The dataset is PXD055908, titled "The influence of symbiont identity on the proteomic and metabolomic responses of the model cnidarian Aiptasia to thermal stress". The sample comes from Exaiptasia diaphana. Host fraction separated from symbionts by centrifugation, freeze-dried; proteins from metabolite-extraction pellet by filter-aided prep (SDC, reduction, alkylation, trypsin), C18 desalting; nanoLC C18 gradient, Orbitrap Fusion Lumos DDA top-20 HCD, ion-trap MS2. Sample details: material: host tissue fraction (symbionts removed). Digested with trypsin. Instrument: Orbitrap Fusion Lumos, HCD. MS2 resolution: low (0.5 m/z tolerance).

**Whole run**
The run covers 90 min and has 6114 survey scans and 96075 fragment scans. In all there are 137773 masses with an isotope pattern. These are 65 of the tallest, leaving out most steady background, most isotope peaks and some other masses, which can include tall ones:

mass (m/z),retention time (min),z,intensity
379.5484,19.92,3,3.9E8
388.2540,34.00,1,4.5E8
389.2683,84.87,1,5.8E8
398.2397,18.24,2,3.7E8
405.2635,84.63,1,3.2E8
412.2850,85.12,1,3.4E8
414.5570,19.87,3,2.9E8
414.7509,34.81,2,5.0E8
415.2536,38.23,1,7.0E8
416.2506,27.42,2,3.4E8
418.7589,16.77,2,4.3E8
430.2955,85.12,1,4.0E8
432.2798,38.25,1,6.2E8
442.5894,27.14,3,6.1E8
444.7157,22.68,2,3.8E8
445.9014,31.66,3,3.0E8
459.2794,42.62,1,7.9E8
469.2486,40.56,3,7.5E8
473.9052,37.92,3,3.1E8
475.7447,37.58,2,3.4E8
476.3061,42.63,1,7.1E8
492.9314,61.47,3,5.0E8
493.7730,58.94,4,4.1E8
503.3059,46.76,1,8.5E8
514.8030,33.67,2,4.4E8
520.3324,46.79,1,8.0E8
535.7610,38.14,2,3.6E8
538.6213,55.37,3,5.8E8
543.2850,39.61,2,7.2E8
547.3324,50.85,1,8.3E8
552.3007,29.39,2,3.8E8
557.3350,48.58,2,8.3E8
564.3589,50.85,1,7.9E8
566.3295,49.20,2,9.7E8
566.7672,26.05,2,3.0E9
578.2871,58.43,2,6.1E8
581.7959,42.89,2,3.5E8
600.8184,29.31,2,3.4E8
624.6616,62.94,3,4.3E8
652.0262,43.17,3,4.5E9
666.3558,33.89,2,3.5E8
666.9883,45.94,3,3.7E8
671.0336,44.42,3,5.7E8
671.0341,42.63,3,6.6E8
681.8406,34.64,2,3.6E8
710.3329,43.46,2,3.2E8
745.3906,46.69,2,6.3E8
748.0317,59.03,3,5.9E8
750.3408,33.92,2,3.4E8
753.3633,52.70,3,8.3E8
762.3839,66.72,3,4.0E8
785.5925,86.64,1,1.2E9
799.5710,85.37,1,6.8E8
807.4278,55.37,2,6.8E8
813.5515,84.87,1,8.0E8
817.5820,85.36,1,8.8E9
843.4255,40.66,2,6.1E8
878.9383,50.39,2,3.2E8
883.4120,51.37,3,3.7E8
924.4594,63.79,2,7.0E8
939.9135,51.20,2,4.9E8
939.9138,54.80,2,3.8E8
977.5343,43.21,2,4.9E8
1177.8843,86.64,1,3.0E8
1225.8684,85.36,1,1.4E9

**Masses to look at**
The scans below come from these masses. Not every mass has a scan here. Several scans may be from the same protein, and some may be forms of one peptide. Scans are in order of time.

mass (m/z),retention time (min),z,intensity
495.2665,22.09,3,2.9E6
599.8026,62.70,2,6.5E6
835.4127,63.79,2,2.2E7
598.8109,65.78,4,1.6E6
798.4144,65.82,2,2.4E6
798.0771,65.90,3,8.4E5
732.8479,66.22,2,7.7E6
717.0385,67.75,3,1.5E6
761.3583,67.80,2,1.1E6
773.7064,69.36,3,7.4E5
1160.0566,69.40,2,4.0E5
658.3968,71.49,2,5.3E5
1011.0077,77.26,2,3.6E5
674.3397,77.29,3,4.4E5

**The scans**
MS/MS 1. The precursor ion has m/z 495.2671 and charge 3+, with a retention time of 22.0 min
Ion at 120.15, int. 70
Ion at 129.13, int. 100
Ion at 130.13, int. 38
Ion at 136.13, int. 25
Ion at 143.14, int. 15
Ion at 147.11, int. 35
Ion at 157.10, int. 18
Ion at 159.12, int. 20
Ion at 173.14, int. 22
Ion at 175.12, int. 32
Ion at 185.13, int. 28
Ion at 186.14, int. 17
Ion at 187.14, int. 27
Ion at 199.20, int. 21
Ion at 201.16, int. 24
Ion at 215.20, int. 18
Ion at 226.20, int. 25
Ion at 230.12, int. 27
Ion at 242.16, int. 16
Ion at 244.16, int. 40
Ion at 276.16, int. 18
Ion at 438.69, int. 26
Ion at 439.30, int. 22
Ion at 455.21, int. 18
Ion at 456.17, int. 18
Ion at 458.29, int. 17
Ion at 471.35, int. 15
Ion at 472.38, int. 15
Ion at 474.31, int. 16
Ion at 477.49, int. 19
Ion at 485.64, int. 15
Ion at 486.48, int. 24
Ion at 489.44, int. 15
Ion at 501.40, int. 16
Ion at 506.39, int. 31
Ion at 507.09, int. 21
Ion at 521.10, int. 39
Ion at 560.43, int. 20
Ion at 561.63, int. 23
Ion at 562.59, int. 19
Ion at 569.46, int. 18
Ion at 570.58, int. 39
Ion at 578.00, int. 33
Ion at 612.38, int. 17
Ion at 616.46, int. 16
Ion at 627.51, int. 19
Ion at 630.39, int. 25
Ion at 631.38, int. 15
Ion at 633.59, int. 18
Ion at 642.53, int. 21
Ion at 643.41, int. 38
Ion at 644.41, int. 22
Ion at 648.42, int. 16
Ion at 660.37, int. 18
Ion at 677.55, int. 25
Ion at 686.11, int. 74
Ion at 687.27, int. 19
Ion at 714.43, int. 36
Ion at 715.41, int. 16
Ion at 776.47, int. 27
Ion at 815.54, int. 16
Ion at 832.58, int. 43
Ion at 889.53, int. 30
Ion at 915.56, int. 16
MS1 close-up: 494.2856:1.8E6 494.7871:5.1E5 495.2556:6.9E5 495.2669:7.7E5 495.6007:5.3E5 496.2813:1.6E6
Annotation: none made
Likeliest peptide: no confident match

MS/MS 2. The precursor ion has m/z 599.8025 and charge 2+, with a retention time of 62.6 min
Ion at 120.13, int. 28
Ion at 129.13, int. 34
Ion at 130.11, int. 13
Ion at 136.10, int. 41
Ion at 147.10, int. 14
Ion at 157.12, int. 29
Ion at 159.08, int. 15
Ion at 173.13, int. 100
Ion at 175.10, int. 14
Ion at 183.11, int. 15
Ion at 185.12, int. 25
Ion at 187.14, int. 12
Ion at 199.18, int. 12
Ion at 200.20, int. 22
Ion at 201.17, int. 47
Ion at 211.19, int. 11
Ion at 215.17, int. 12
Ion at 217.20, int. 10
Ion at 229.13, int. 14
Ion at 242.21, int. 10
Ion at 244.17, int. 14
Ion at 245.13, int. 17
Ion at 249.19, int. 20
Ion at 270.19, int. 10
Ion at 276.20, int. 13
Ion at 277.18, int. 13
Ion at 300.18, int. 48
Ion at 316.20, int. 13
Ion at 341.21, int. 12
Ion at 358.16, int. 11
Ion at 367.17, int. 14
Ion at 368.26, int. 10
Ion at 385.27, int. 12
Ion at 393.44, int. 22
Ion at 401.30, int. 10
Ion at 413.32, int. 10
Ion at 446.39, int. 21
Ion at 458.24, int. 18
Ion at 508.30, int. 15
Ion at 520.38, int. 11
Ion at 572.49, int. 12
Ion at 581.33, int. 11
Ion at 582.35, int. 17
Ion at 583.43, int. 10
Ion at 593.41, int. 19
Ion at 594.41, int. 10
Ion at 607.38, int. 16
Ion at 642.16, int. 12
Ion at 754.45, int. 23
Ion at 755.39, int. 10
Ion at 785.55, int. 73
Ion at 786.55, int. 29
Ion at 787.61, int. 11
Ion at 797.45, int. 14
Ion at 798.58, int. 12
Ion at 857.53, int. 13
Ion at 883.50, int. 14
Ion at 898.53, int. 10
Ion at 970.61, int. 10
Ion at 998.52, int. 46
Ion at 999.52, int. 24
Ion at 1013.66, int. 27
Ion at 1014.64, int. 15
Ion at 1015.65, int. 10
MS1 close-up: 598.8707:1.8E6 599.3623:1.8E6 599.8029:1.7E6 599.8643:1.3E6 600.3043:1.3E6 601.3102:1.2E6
Annotation: 147.10 -> y1, 508.30 -> y4, 607.38 -> y5, 754.45 -> y6, 883.50 -> y7, 998.52 -> y8, 201.17 -> b2, 316.20 -> b3, 129.13 -> y1-H2O, 183.11 -> b2-H2O, 173.13 -> a2, 120.13 -> Imm-F, 755.39 -> y6 M+1, 999.52 -> y8 M+1
Likeliest peptide: SLDEFVDFVK
Assignment confidence: 99%
Could also be: none
From: Thioredoxin domain-containing protein (A0A913WUA1)

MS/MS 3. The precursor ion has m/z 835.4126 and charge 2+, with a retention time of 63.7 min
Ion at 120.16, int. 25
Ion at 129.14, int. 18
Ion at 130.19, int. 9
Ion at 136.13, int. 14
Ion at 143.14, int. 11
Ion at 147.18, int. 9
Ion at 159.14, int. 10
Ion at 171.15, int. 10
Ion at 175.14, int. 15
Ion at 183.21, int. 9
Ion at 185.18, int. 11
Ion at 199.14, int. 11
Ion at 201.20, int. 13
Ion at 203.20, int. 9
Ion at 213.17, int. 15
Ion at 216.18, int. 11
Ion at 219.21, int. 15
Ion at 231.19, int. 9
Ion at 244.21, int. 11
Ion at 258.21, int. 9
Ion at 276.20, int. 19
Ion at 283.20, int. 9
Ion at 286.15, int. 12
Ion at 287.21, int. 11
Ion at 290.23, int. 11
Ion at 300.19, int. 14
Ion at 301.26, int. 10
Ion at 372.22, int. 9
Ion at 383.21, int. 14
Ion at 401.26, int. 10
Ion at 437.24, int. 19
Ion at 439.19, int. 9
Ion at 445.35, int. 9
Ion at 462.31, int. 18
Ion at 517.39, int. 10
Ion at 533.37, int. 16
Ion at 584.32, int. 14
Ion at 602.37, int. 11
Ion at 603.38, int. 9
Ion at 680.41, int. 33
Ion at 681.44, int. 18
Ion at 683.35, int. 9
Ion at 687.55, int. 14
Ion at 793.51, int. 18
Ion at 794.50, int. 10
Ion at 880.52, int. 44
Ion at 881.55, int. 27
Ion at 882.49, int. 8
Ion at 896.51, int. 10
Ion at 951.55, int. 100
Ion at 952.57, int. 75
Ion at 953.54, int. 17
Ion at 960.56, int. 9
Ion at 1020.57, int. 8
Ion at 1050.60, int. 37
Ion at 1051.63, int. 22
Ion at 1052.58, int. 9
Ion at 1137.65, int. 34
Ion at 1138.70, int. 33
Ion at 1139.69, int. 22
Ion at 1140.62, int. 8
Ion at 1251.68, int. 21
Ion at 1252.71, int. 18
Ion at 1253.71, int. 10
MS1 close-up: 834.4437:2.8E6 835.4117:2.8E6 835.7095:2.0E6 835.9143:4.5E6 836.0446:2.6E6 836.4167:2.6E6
Annotation: 175.14 -> y1, 276.20 -> y2, 462.31 -> y3, 533.37 -> y4, 680.41 -> y5, 793.51 -> y6, 880.52 -> y7, 951.55 -> y8, 1050.60 -> y9, 1137.65 -> y10, 1251.68 -> y11, 231.19 -> b2, 258.21 -> y2-H2O, 213.17 -> b2-H2O, 300.19 -> b3-H2O, 401.26 -> b4-H2O, 602.37 -> b6-H2O, 203.20 -> a2, 290.23 -> a3, 120.16 -> Imm-F, 159.14 -> Imm-W, 681.44 -> y5 M+1, 794.50 -> y6 M+1, 881.55 -> y7 M+1, 952.57 -> y8 M+1, 1051.63 -> y9 M+1, 1252.71 -> y11 M+1
Likeliest peptide: ETSTNSVASIFAWTR
Assignment confidence: 99%
Could also be: none
From: Isocitrate dehydrogenase [NADP] (A0A913XRP4)

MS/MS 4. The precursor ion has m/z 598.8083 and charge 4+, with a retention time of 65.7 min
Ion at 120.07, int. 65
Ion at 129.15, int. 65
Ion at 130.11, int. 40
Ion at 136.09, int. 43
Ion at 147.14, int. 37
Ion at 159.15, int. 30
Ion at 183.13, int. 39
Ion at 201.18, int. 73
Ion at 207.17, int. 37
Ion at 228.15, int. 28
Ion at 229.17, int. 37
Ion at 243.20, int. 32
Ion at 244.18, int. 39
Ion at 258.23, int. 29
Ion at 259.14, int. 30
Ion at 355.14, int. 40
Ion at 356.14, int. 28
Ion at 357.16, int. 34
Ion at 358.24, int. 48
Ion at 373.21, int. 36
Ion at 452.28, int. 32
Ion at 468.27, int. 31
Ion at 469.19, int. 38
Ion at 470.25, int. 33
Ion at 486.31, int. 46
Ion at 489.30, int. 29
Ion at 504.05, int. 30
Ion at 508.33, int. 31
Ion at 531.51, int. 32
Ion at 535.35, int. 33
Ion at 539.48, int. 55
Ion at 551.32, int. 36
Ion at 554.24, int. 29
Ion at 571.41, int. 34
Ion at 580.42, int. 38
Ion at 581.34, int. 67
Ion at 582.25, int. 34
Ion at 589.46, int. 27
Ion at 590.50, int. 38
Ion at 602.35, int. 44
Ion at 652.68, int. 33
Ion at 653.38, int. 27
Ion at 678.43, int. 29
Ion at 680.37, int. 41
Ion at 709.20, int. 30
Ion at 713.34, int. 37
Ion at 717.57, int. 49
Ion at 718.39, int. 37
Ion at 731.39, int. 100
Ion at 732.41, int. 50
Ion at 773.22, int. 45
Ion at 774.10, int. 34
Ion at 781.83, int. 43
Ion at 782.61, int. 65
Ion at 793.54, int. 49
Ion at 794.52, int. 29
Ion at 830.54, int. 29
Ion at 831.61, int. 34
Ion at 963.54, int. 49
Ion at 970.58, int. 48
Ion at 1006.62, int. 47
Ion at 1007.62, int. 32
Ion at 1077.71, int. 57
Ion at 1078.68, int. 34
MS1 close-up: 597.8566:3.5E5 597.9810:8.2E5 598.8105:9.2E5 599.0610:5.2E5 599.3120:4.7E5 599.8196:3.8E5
Annotation: 147.14 -> y1, 551.32 -> y4, 680.37 -> y5, 793.54 -> y6, 1006.62 -> y8, 1077.71 -> y9, 653.38 -> y11^2+, 717.57 -> y12^2+, 781.83 -> y13^2+, 831.61 -> y14^2+, 244.18 -> b2, 602.35 -> b6, 731.39 -> b7, 830.54 -> b8, 129.15 -> y1-H2O, 258.23 -> y2-NH3, 136.09 -> Imm-Y, 732.41 -> b7 M+1, 794.52 -> y6 M+1, 1007.62 -> y8 M+1, 1078.68 -> y9 M+1
Likeliest peptide: DKATADEVEENLANVLELYKK
Assignment confidence: 99%
Could also be: none
From: Uncharacterized protein (A0A913YW04)

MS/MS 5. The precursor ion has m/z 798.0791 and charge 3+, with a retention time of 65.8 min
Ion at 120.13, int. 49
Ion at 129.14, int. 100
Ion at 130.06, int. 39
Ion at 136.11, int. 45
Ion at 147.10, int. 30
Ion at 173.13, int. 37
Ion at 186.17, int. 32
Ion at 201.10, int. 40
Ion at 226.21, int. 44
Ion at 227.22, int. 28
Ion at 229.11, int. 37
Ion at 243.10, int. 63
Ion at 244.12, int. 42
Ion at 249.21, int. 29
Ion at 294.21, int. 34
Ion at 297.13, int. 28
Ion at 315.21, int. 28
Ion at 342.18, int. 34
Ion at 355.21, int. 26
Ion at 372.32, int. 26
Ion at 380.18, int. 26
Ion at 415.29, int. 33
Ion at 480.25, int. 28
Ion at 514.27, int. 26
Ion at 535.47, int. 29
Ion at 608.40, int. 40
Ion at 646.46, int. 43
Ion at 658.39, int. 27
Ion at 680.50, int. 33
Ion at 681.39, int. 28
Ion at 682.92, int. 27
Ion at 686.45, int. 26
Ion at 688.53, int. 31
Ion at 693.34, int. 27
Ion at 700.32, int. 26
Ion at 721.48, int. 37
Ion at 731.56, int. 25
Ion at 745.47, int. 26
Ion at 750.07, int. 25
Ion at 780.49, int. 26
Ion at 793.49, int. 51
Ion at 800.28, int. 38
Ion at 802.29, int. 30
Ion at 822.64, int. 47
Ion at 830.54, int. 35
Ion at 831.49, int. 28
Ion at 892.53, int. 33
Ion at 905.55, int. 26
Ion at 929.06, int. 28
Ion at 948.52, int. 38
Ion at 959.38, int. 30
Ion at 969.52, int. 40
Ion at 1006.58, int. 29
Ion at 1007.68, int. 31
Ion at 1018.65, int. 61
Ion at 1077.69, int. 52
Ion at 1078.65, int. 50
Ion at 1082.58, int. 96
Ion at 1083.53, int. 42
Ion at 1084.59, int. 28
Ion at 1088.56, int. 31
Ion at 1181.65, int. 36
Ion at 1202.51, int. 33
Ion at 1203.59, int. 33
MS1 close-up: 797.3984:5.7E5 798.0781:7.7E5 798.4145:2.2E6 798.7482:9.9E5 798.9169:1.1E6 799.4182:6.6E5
Same neutral mass as scan 4, at another charge and at about the same time. Recurring here: scan 4's b7, b8, y1, y5, y6, y8 and y9.
Annotation: 147.10 -> y1, 680.50 -> y5, 793.49 -> y6, 892.53 -> y7, 1006.58 -> y8, 1077.69 -> y9, 315.21 -> b3, 731.56 -> b7, 830.54 -> b8, 959.38 -> b9, 480.25 -> b9^2+, 1088.56 -> b10, 1202.51 -> b11, 658.39 -> b12^2+, 800.28 -> b15^2+, 129.14 -> y1-H2O, 297.13 -> b3-H2O, 136.11 -> Imm-Y
Likeliest peptide: DKATADEVEENLANVLELYKK
Assignment confidence: 99%
Could also be: none
From: Uncharacterized protein (A0A913YW04)

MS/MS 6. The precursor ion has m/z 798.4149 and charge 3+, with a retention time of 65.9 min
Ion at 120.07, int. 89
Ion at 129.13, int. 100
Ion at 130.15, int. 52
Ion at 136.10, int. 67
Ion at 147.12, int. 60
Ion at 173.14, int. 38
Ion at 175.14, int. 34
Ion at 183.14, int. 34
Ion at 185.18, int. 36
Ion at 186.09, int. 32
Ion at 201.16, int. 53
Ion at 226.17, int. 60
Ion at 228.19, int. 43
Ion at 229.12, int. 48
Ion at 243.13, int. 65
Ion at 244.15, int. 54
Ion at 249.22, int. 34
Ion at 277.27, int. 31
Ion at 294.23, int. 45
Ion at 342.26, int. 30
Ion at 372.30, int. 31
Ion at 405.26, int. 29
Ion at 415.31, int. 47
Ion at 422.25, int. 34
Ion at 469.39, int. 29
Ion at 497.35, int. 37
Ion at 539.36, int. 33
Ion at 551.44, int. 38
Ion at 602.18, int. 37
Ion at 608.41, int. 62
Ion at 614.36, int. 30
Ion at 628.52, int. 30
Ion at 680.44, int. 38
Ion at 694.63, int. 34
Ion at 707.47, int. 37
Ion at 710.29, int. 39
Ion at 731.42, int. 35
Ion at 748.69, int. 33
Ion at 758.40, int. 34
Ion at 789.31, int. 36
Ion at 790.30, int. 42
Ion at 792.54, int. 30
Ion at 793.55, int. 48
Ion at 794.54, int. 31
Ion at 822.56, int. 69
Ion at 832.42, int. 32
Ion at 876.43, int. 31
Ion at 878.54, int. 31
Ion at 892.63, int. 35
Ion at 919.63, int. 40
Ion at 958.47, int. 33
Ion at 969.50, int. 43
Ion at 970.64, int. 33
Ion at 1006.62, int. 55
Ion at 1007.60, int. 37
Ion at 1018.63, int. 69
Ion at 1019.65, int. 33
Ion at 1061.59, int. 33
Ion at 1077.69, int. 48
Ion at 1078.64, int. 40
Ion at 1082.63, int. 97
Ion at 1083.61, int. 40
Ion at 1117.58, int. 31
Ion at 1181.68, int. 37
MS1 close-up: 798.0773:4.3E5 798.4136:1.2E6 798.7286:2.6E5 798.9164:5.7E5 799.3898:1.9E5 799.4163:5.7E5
Annotation: 147.12 -> y1, 551.44 -> y4, 680.44 -> y5, 793.55 -> y6, 892.63 -> y7, 1006.62 -> y8, 1077.69 -> y9, 731.42 -> b7, 129.13 -> y1-H2O, 226.17 -> b2-H2O, 469.39 -> b5-H2O, 602.18 -> b11^2+ or b6, 136.10 -> Imm-Y, 794.54 -> y6 M+1, 1007.60 -> y8 M+1, 1078.64 -> y9 M+1
Likeliest peptide: DKATADEVEENLANVLELYKK isolated at M+1
Assignment confidence: 98%
Could also be: none
From: Uncharacterized protein (A0A913YW04)

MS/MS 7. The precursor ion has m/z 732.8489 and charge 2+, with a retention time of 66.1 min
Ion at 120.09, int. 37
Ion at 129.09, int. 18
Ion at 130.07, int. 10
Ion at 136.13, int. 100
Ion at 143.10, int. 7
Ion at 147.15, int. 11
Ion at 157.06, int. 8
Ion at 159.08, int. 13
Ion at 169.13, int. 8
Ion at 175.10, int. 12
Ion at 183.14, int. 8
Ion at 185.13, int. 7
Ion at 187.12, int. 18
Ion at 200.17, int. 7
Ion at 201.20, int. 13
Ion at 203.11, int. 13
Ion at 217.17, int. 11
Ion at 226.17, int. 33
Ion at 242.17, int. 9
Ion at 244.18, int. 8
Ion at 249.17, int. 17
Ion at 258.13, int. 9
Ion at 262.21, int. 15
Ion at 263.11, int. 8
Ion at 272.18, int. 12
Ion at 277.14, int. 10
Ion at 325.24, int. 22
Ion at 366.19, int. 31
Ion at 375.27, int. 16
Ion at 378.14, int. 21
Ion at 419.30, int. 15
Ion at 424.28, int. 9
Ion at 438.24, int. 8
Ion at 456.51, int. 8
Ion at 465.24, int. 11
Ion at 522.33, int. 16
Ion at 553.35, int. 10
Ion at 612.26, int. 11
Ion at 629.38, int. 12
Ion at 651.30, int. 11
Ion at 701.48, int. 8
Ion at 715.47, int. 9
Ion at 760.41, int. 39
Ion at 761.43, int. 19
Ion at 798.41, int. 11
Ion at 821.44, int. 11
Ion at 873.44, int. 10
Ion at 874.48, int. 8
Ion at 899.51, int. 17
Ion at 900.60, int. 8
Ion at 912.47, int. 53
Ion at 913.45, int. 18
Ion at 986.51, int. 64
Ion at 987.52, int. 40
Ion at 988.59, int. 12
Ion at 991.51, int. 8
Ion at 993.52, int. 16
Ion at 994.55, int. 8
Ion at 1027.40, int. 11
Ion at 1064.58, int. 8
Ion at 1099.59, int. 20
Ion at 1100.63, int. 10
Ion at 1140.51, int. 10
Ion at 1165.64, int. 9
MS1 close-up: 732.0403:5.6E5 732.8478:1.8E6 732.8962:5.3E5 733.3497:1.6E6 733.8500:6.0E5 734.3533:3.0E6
Annotation: 147.15 -> y1, 262.21 -> y2, 375.27 -> y3, 522.33 -> y4, 651.30 -> y5, 798.41 -> y6, 899.51 -> y7, 986.51 -> y8, 1099.59 -> y9, 203.11 -> b2, 366.19 -> b3, 129.09 -> y1-H2O, 244.18 -> y2-H2O, 185.13 -> b2-H2O, 175.10 -> a2, 120.09 -> Imm-F, 136.13 -> Imm-Y, 900.60 -> y7 M+1, 987.52 -> y8 M+1, 1100.63 -> y9 M+1
Likeliest peptide: SDYLSTFEFLDK
Assignment confidence: 99%
Could also be: none
From: Isocitrate dehydrogenase [NADP] (A0A913XRP4)

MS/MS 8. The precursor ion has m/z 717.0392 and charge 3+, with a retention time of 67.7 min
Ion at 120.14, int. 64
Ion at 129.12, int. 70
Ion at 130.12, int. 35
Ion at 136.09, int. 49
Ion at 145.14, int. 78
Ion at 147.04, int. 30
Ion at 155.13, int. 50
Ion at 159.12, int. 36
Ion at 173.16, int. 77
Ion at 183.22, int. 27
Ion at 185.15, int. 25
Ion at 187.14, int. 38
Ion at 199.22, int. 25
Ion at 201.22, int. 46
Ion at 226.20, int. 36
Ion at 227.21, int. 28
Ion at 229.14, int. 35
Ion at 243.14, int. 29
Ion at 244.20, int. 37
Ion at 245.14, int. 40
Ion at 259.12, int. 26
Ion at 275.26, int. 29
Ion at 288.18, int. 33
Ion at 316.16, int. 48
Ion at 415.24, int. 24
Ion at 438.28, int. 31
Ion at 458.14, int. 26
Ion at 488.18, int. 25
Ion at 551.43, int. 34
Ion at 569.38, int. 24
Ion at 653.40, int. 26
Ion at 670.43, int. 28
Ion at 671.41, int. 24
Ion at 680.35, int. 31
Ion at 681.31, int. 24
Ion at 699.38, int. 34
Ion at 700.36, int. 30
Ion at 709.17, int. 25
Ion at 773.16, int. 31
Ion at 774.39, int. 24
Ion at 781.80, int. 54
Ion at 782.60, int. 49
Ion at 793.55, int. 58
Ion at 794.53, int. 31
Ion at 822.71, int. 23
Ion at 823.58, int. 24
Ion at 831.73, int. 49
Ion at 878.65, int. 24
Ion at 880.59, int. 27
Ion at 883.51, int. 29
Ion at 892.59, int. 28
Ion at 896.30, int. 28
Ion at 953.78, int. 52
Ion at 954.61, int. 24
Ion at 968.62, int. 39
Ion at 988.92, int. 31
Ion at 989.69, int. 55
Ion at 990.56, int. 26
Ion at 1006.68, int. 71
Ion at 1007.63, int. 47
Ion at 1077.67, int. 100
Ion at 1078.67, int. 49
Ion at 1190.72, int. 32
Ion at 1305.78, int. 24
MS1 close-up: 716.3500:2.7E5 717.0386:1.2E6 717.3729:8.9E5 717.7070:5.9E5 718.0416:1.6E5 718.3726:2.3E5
Against scan 4, the neutral mass is about 243.11 Da lighter. The peaks in common include that scan's y1, y4, y5, y6, y8, y9, y13^2+ and y14^2+. Shifted by that mass: scan 4's b7 to 488.18 (b5 here).
Annotation: 147.04 -> y1, 275.26 -> y2, 438.28 -> y3, 551.43 -> y4, 680.35 -> y5, 793.55 -> y6, 892.59 -> y7, 1006.68 -> y8, 1077.67 -> y9, 1190.72 -> y10, 781.80 -> y13^2+, 831.73 -> y14^2+, 896.30 -> y15^2+, 953.78 -> y16^2+, 988.92 -> y17^2+, 173.16 -> b2, 244.20 -> b3, 488.18 -> b5, 129.12 -> y1-H2O, 822.71 -> y14-H2O^2+, 155.13 -> b2-H2O, 226.20 -> b3-H2O, 569.38 -> b6-H2O, 145.14 -> a2, 136.09 -> Imm-Y, 794.53 -> y6 M+1, 1007.63 -> y8 M+1, 1078.67 -> y9 M+1
Likeliest peptide: ATADEVEENLANVLELYKK
Assignment confidence: 99%
Could also be: none
From: Uncharacterized protein (A0A913YW04)

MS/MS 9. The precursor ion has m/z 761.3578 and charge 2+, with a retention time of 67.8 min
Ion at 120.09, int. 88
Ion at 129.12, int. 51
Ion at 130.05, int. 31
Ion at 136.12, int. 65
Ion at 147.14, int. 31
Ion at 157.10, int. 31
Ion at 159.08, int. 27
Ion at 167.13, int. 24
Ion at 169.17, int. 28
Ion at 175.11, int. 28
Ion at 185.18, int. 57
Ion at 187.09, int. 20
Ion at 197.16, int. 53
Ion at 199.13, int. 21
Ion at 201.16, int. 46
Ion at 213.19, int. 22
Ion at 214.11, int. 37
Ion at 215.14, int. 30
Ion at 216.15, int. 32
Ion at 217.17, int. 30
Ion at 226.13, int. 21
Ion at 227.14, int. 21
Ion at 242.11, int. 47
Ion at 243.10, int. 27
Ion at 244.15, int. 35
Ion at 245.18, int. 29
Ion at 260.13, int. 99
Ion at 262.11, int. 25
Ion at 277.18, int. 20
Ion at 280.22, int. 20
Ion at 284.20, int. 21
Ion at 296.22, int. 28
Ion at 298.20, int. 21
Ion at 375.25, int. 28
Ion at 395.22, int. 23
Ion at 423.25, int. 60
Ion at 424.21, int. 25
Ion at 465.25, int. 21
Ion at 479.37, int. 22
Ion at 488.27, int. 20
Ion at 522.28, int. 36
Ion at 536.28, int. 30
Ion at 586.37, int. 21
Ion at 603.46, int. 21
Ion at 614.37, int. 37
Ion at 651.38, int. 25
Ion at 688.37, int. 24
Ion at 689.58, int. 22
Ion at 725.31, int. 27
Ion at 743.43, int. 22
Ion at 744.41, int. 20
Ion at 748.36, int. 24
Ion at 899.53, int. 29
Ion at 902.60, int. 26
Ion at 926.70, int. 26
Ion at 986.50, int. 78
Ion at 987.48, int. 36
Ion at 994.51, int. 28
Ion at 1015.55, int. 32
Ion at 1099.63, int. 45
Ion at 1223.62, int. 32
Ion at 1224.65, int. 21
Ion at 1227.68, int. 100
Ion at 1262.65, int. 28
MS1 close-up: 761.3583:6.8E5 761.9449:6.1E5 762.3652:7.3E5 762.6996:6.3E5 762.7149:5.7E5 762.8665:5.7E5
Against scan 7, the neutral mass is about 57.02 Da heavier. Shared peaks include that scan's y1, y2, y3, y4, y5, y7, y8 and y9. Moved by the same mass: scan 7's b2 to 260.13, b3 to 423.25.
Annotation: 147.14 -> y1, 262.11 -> y2, 375.25 -> y3, 522.28 -> y4, 651.38 -> y5, 899.53 -> y7, 986.50 -> y8, 1099.63 -> y9, 1262.65 -> y10, 260.13 -> b2, 423.25 -> b3, 536.28 -> b4, 129.12 -> y1-H2O, 242.11 -> b2-H2O, 395.22 -> a3, 120.09 -> Imm-F, 136.12 -> Imm-Y, 987.48 -> y8 M+1
Likeliest peptide: (+57.02)-SDYLSTFEFLDK
Assignment confidence: 90%
Could also be: none
From: Isocitrate dehydrogenase [NADP] (A0A913XRP4)

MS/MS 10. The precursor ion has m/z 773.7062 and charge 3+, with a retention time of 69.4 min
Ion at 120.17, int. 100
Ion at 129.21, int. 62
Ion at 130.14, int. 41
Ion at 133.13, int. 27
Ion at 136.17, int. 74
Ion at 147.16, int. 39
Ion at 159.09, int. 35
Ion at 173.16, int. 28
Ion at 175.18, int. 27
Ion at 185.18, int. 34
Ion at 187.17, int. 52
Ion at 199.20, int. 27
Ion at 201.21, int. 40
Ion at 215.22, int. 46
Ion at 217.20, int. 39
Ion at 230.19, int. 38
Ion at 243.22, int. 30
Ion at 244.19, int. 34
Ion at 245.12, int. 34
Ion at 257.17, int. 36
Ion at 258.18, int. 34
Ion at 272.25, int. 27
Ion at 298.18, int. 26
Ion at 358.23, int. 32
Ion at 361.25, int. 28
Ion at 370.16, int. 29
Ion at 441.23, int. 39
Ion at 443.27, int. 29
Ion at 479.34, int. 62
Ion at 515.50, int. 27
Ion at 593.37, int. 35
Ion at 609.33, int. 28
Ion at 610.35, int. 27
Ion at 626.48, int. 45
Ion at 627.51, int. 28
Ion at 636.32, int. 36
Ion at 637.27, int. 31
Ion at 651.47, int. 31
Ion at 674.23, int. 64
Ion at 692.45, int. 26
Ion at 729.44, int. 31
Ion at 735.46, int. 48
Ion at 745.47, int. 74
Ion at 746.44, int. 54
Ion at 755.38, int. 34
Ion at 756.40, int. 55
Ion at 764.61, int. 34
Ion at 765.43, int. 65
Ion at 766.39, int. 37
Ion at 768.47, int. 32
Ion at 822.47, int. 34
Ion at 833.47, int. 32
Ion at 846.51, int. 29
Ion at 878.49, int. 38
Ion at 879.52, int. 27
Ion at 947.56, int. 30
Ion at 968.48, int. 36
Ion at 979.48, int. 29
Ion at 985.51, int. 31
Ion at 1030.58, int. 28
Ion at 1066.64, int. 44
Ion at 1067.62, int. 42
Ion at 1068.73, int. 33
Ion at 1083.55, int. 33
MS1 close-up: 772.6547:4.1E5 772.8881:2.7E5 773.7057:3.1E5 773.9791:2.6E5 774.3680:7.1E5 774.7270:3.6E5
Annotation: 147.16 -> y1, 361.25 -> y3, 636.32 -> y6, 765.43 -> y7, 878.49 -> y8, 1066.64 -> y10, 979.48 -> b8 or y9, 120.17 -> Imm-F, 766.39 -> y7 M+1, 879.52 -> y8 M+1
Likeliest peptide: FC(+57.02)QALEETC(+57.02)ISTIEAGFLTK isolated at M+1
Assignment confidence: 90%
Could also be: none
From: Isocitrate dehydrogenase [NADP] (A0A913XRP4)

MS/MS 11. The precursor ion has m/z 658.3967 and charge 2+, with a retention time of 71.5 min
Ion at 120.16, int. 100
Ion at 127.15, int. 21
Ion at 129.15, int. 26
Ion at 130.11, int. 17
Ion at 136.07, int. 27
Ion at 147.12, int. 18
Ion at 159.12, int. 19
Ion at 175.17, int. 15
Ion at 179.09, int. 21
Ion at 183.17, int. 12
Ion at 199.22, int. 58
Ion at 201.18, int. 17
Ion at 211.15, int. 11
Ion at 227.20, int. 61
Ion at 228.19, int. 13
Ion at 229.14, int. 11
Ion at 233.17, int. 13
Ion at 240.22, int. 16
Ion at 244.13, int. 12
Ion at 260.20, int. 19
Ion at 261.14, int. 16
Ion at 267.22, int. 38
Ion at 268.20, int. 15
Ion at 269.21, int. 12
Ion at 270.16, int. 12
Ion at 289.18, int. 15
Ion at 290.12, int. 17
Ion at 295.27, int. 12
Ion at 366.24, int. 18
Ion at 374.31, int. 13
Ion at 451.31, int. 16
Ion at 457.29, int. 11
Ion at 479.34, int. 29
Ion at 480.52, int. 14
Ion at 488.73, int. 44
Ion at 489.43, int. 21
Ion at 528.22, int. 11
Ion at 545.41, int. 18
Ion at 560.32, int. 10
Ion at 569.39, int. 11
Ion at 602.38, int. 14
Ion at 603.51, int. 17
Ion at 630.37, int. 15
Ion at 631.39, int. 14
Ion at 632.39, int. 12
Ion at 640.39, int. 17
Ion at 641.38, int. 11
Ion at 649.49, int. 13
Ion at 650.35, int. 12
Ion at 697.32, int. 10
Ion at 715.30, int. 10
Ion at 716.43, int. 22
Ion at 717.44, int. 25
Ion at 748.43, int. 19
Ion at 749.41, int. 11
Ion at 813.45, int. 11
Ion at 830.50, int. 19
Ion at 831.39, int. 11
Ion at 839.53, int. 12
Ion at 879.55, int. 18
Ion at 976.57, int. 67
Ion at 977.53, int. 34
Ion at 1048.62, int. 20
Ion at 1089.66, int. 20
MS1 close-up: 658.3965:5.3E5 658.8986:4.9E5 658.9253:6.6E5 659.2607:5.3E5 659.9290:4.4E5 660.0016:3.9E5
Annotation: 147.12 -> y1, 260.20 -> y2, 716.43 -> y6, 879.55 -> y7, 976.57 -> y8, 488.73 -> y8^2+, 1089.66 -> y9, 545.41 -> y9^2+, 227.20 -> b2, 129.15 -> y1-H2O, 199.22 -> a2, 649.49 -> precursor-H2O^2+, 136.07 -> Imm-Y, 977.53 -> y8 M+1
Likeliest peptide: LILPYIDLDIK
Assignment confidence: 99%
Could also be: none
From: Isocitrate dehydrogenase [NADP] (A0A913XRP4)

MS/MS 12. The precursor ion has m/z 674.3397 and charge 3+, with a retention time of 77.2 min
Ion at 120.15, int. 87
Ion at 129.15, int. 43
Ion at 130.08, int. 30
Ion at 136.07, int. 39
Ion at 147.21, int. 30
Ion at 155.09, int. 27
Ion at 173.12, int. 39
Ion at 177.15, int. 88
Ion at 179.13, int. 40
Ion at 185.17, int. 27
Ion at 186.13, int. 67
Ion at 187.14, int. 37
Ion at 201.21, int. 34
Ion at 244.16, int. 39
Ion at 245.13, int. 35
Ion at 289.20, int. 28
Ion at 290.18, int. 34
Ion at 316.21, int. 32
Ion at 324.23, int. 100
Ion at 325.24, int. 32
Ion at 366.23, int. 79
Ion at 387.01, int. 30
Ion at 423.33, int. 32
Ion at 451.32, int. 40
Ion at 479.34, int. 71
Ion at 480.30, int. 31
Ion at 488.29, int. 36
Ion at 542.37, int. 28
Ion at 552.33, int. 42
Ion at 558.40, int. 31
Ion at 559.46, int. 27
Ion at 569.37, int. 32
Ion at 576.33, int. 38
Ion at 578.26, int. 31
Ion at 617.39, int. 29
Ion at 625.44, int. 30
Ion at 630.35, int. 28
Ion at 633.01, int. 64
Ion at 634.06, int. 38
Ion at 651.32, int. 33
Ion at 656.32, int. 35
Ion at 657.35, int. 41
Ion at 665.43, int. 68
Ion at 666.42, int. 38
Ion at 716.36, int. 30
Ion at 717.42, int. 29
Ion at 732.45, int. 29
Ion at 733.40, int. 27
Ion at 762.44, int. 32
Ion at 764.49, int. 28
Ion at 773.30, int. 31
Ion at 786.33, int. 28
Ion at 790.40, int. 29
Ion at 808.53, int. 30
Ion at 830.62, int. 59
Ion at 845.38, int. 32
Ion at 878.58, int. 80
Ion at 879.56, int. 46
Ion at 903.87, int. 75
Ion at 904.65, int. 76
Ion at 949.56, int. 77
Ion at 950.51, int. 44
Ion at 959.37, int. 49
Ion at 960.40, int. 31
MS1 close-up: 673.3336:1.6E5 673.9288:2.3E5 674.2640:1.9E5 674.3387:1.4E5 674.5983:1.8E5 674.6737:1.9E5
Relative to scan 8, this peptide measures about 128.10 Da lighter. Shared peaks include that scan's b2, b3, b5 and y1. Moved by the same mass: that scan's y4 to 423.33 (y3 here), y5 to 552.33 (y4 here), y6 to 665.43 (y5 here), y7 to 764.49 (y6 here), y8 to 878.58 (y7 here).
Annotation: 147.21 -> y1, 423.33 -> y3, 552.33 -> y4, 665.43 -> y5, 764.49 -> y6, 878.58 -> y7, 949.56 -> y8, 173.12 -> b2, 244.16 -> b3, 488.29 -> b5, 716.36 -> b7, 845.38 -> b8, 959.37 -> b9, 129.15 -> y1-H2O, 155.09 -> b2-H2O, 136.07 -> Imm-Y, 666.42 -> y5 M+1, 879.56 -> y7 M+1, 950.51 -> y8 M+1, 960.40 -> b9 M+1
Likeliest peptide: ATADEVEENLANVLELYK
Assignment confidence: 99%
Could also be: none
From: Uncharacterized protein (A0A913YW04)

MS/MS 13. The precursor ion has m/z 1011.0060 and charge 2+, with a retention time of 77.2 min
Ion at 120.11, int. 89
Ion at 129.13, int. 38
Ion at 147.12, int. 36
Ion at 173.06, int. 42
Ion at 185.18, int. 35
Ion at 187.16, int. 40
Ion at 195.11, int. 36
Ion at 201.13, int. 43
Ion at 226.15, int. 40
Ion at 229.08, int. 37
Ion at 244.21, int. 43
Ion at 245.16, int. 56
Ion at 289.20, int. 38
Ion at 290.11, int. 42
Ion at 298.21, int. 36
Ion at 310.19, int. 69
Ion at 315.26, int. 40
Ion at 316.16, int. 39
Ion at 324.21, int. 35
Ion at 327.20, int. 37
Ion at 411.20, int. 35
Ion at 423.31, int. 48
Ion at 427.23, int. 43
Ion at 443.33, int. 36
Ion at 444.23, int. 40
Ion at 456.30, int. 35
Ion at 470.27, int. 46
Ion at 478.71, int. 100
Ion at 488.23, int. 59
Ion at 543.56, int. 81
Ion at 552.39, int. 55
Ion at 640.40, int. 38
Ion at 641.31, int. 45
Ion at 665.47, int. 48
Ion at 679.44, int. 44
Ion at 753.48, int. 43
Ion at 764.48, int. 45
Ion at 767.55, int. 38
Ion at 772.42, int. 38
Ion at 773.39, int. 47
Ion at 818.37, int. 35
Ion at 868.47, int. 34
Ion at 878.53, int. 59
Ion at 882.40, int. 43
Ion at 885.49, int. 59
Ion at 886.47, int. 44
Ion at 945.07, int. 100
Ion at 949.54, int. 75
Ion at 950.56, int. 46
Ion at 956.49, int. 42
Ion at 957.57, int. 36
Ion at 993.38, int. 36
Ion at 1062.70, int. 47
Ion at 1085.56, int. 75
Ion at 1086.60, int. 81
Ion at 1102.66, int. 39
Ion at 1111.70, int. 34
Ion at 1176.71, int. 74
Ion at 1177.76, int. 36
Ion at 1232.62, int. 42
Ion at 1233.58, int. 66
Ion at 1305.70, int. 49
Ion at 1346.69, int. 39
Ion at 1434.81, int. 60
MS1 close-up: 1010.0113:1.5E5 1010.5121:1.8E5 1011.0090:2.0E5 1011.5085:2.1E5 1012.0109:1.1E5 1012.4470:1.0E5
The same neutral mass as scan 12, in a different charge state and at about the same time. The peaks in common include scan 12's b5, y1, y3, y4, y5, y6, y7 and y8.
Annotation: 147.12 -> y1, 310.19 -> y2, 423.31 -> y3, 552.39 -> y4, 665.47 -> y5, 764.48 -> y6, 878.53 -> y7, 949.54 -> y8, 1062.70 -> y9, 1176.71 -> y10, 1305.70 -> y11, 1434.81 -> y12, 767.55 -> y13^2+, 173.06 -> b2, 244.21 -> b3, 488.23 -> b5, 129.13 -> y1-H2O, 226.15 -> b3-H2O, 470.27 -> b5-H2O, 950.56 -> y8 M+1, 1177.76 -> y10 M+1
Likeliest peptide: ATADEVEENLANVLELYK
Assignment confidence: 99%
Could also be: none
From: Uncharacterized protein (A0A913YW04)

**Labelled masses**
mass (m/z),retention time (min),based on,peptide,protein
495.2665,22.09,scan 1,unassigned,-
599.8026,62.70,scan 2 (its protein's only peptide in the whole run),SLDEFVDFVK,Thioredoxin domain-containing protein (A0A913WUA1) (rests on one peptide)
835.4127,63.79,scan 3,ETSTNSVASIFAWTR,Isocitrate dehydrogenase [NADP] (A0A913XRP4)
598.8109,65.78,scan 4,DKATADEVEENLANVLELYKK,Uncharacterized protein (A0A913YW04)
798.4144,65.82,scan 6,DKATADEVEENLANVLELYKK isolated at M+1,Uncharacterized protein (A0A913YW04)
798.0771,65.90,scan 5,DKATADEVEENLANVLELYKK,Uncharacterized protein (A0A913YW04)
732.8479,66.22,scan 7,SDYLSTFEFLDK,Isocitrate dehydrogenase [NADP] (A0A913XRP4)
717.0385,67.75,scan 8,ATADEVEENLANVLELYKK,Uncharacterized protein (A0A913YW04)
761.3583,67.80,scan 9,(+57.02)-SDYLSTFEFLDK,Isocitrate dehydrogenase [NADP] (A0A913XRP4)
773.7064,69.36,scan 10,FC(+57.02)QALEETC(+57.02)ISTIEAGFLTK isolated at M+1,Isocitrate dehydrogenase [NADP] (A0A913XRP4)
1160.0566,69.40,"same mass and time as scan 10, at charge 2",FC(+57.02)QALEETC(+57.02)ISTIEAGFLTK isolated at M+1,Isocitrate dehydrogenase [NADP] (A0A913XRP4)
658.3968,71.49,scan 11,LILPYIDLDIK,Isocitrate dehydrogenase [NADP] (A0A913XRP4)
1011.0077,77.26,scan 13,ATADEVEENLANVLELYK,Uncharacterized protein (A0A913YW04)
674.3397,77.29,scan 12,ATADEVEENLANVLELYK,Uncharacterized protein (A0A913YW04)

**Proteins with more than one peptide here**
- Scans 3, 7, 9, 10 and 11: 4 peptides of Isocitrate dehydrogenase [NADP] (A0A913XRP4). These scans cover residues 29-39, 313-327, 344-363 and 378-389 of its 402 residues.
- Scans 4, 5, 6, 8, 12 and 13: 3 peptides of Uncharacterized protein (A0A913YW04). These scans cover residues 82-102 of its 142 residues.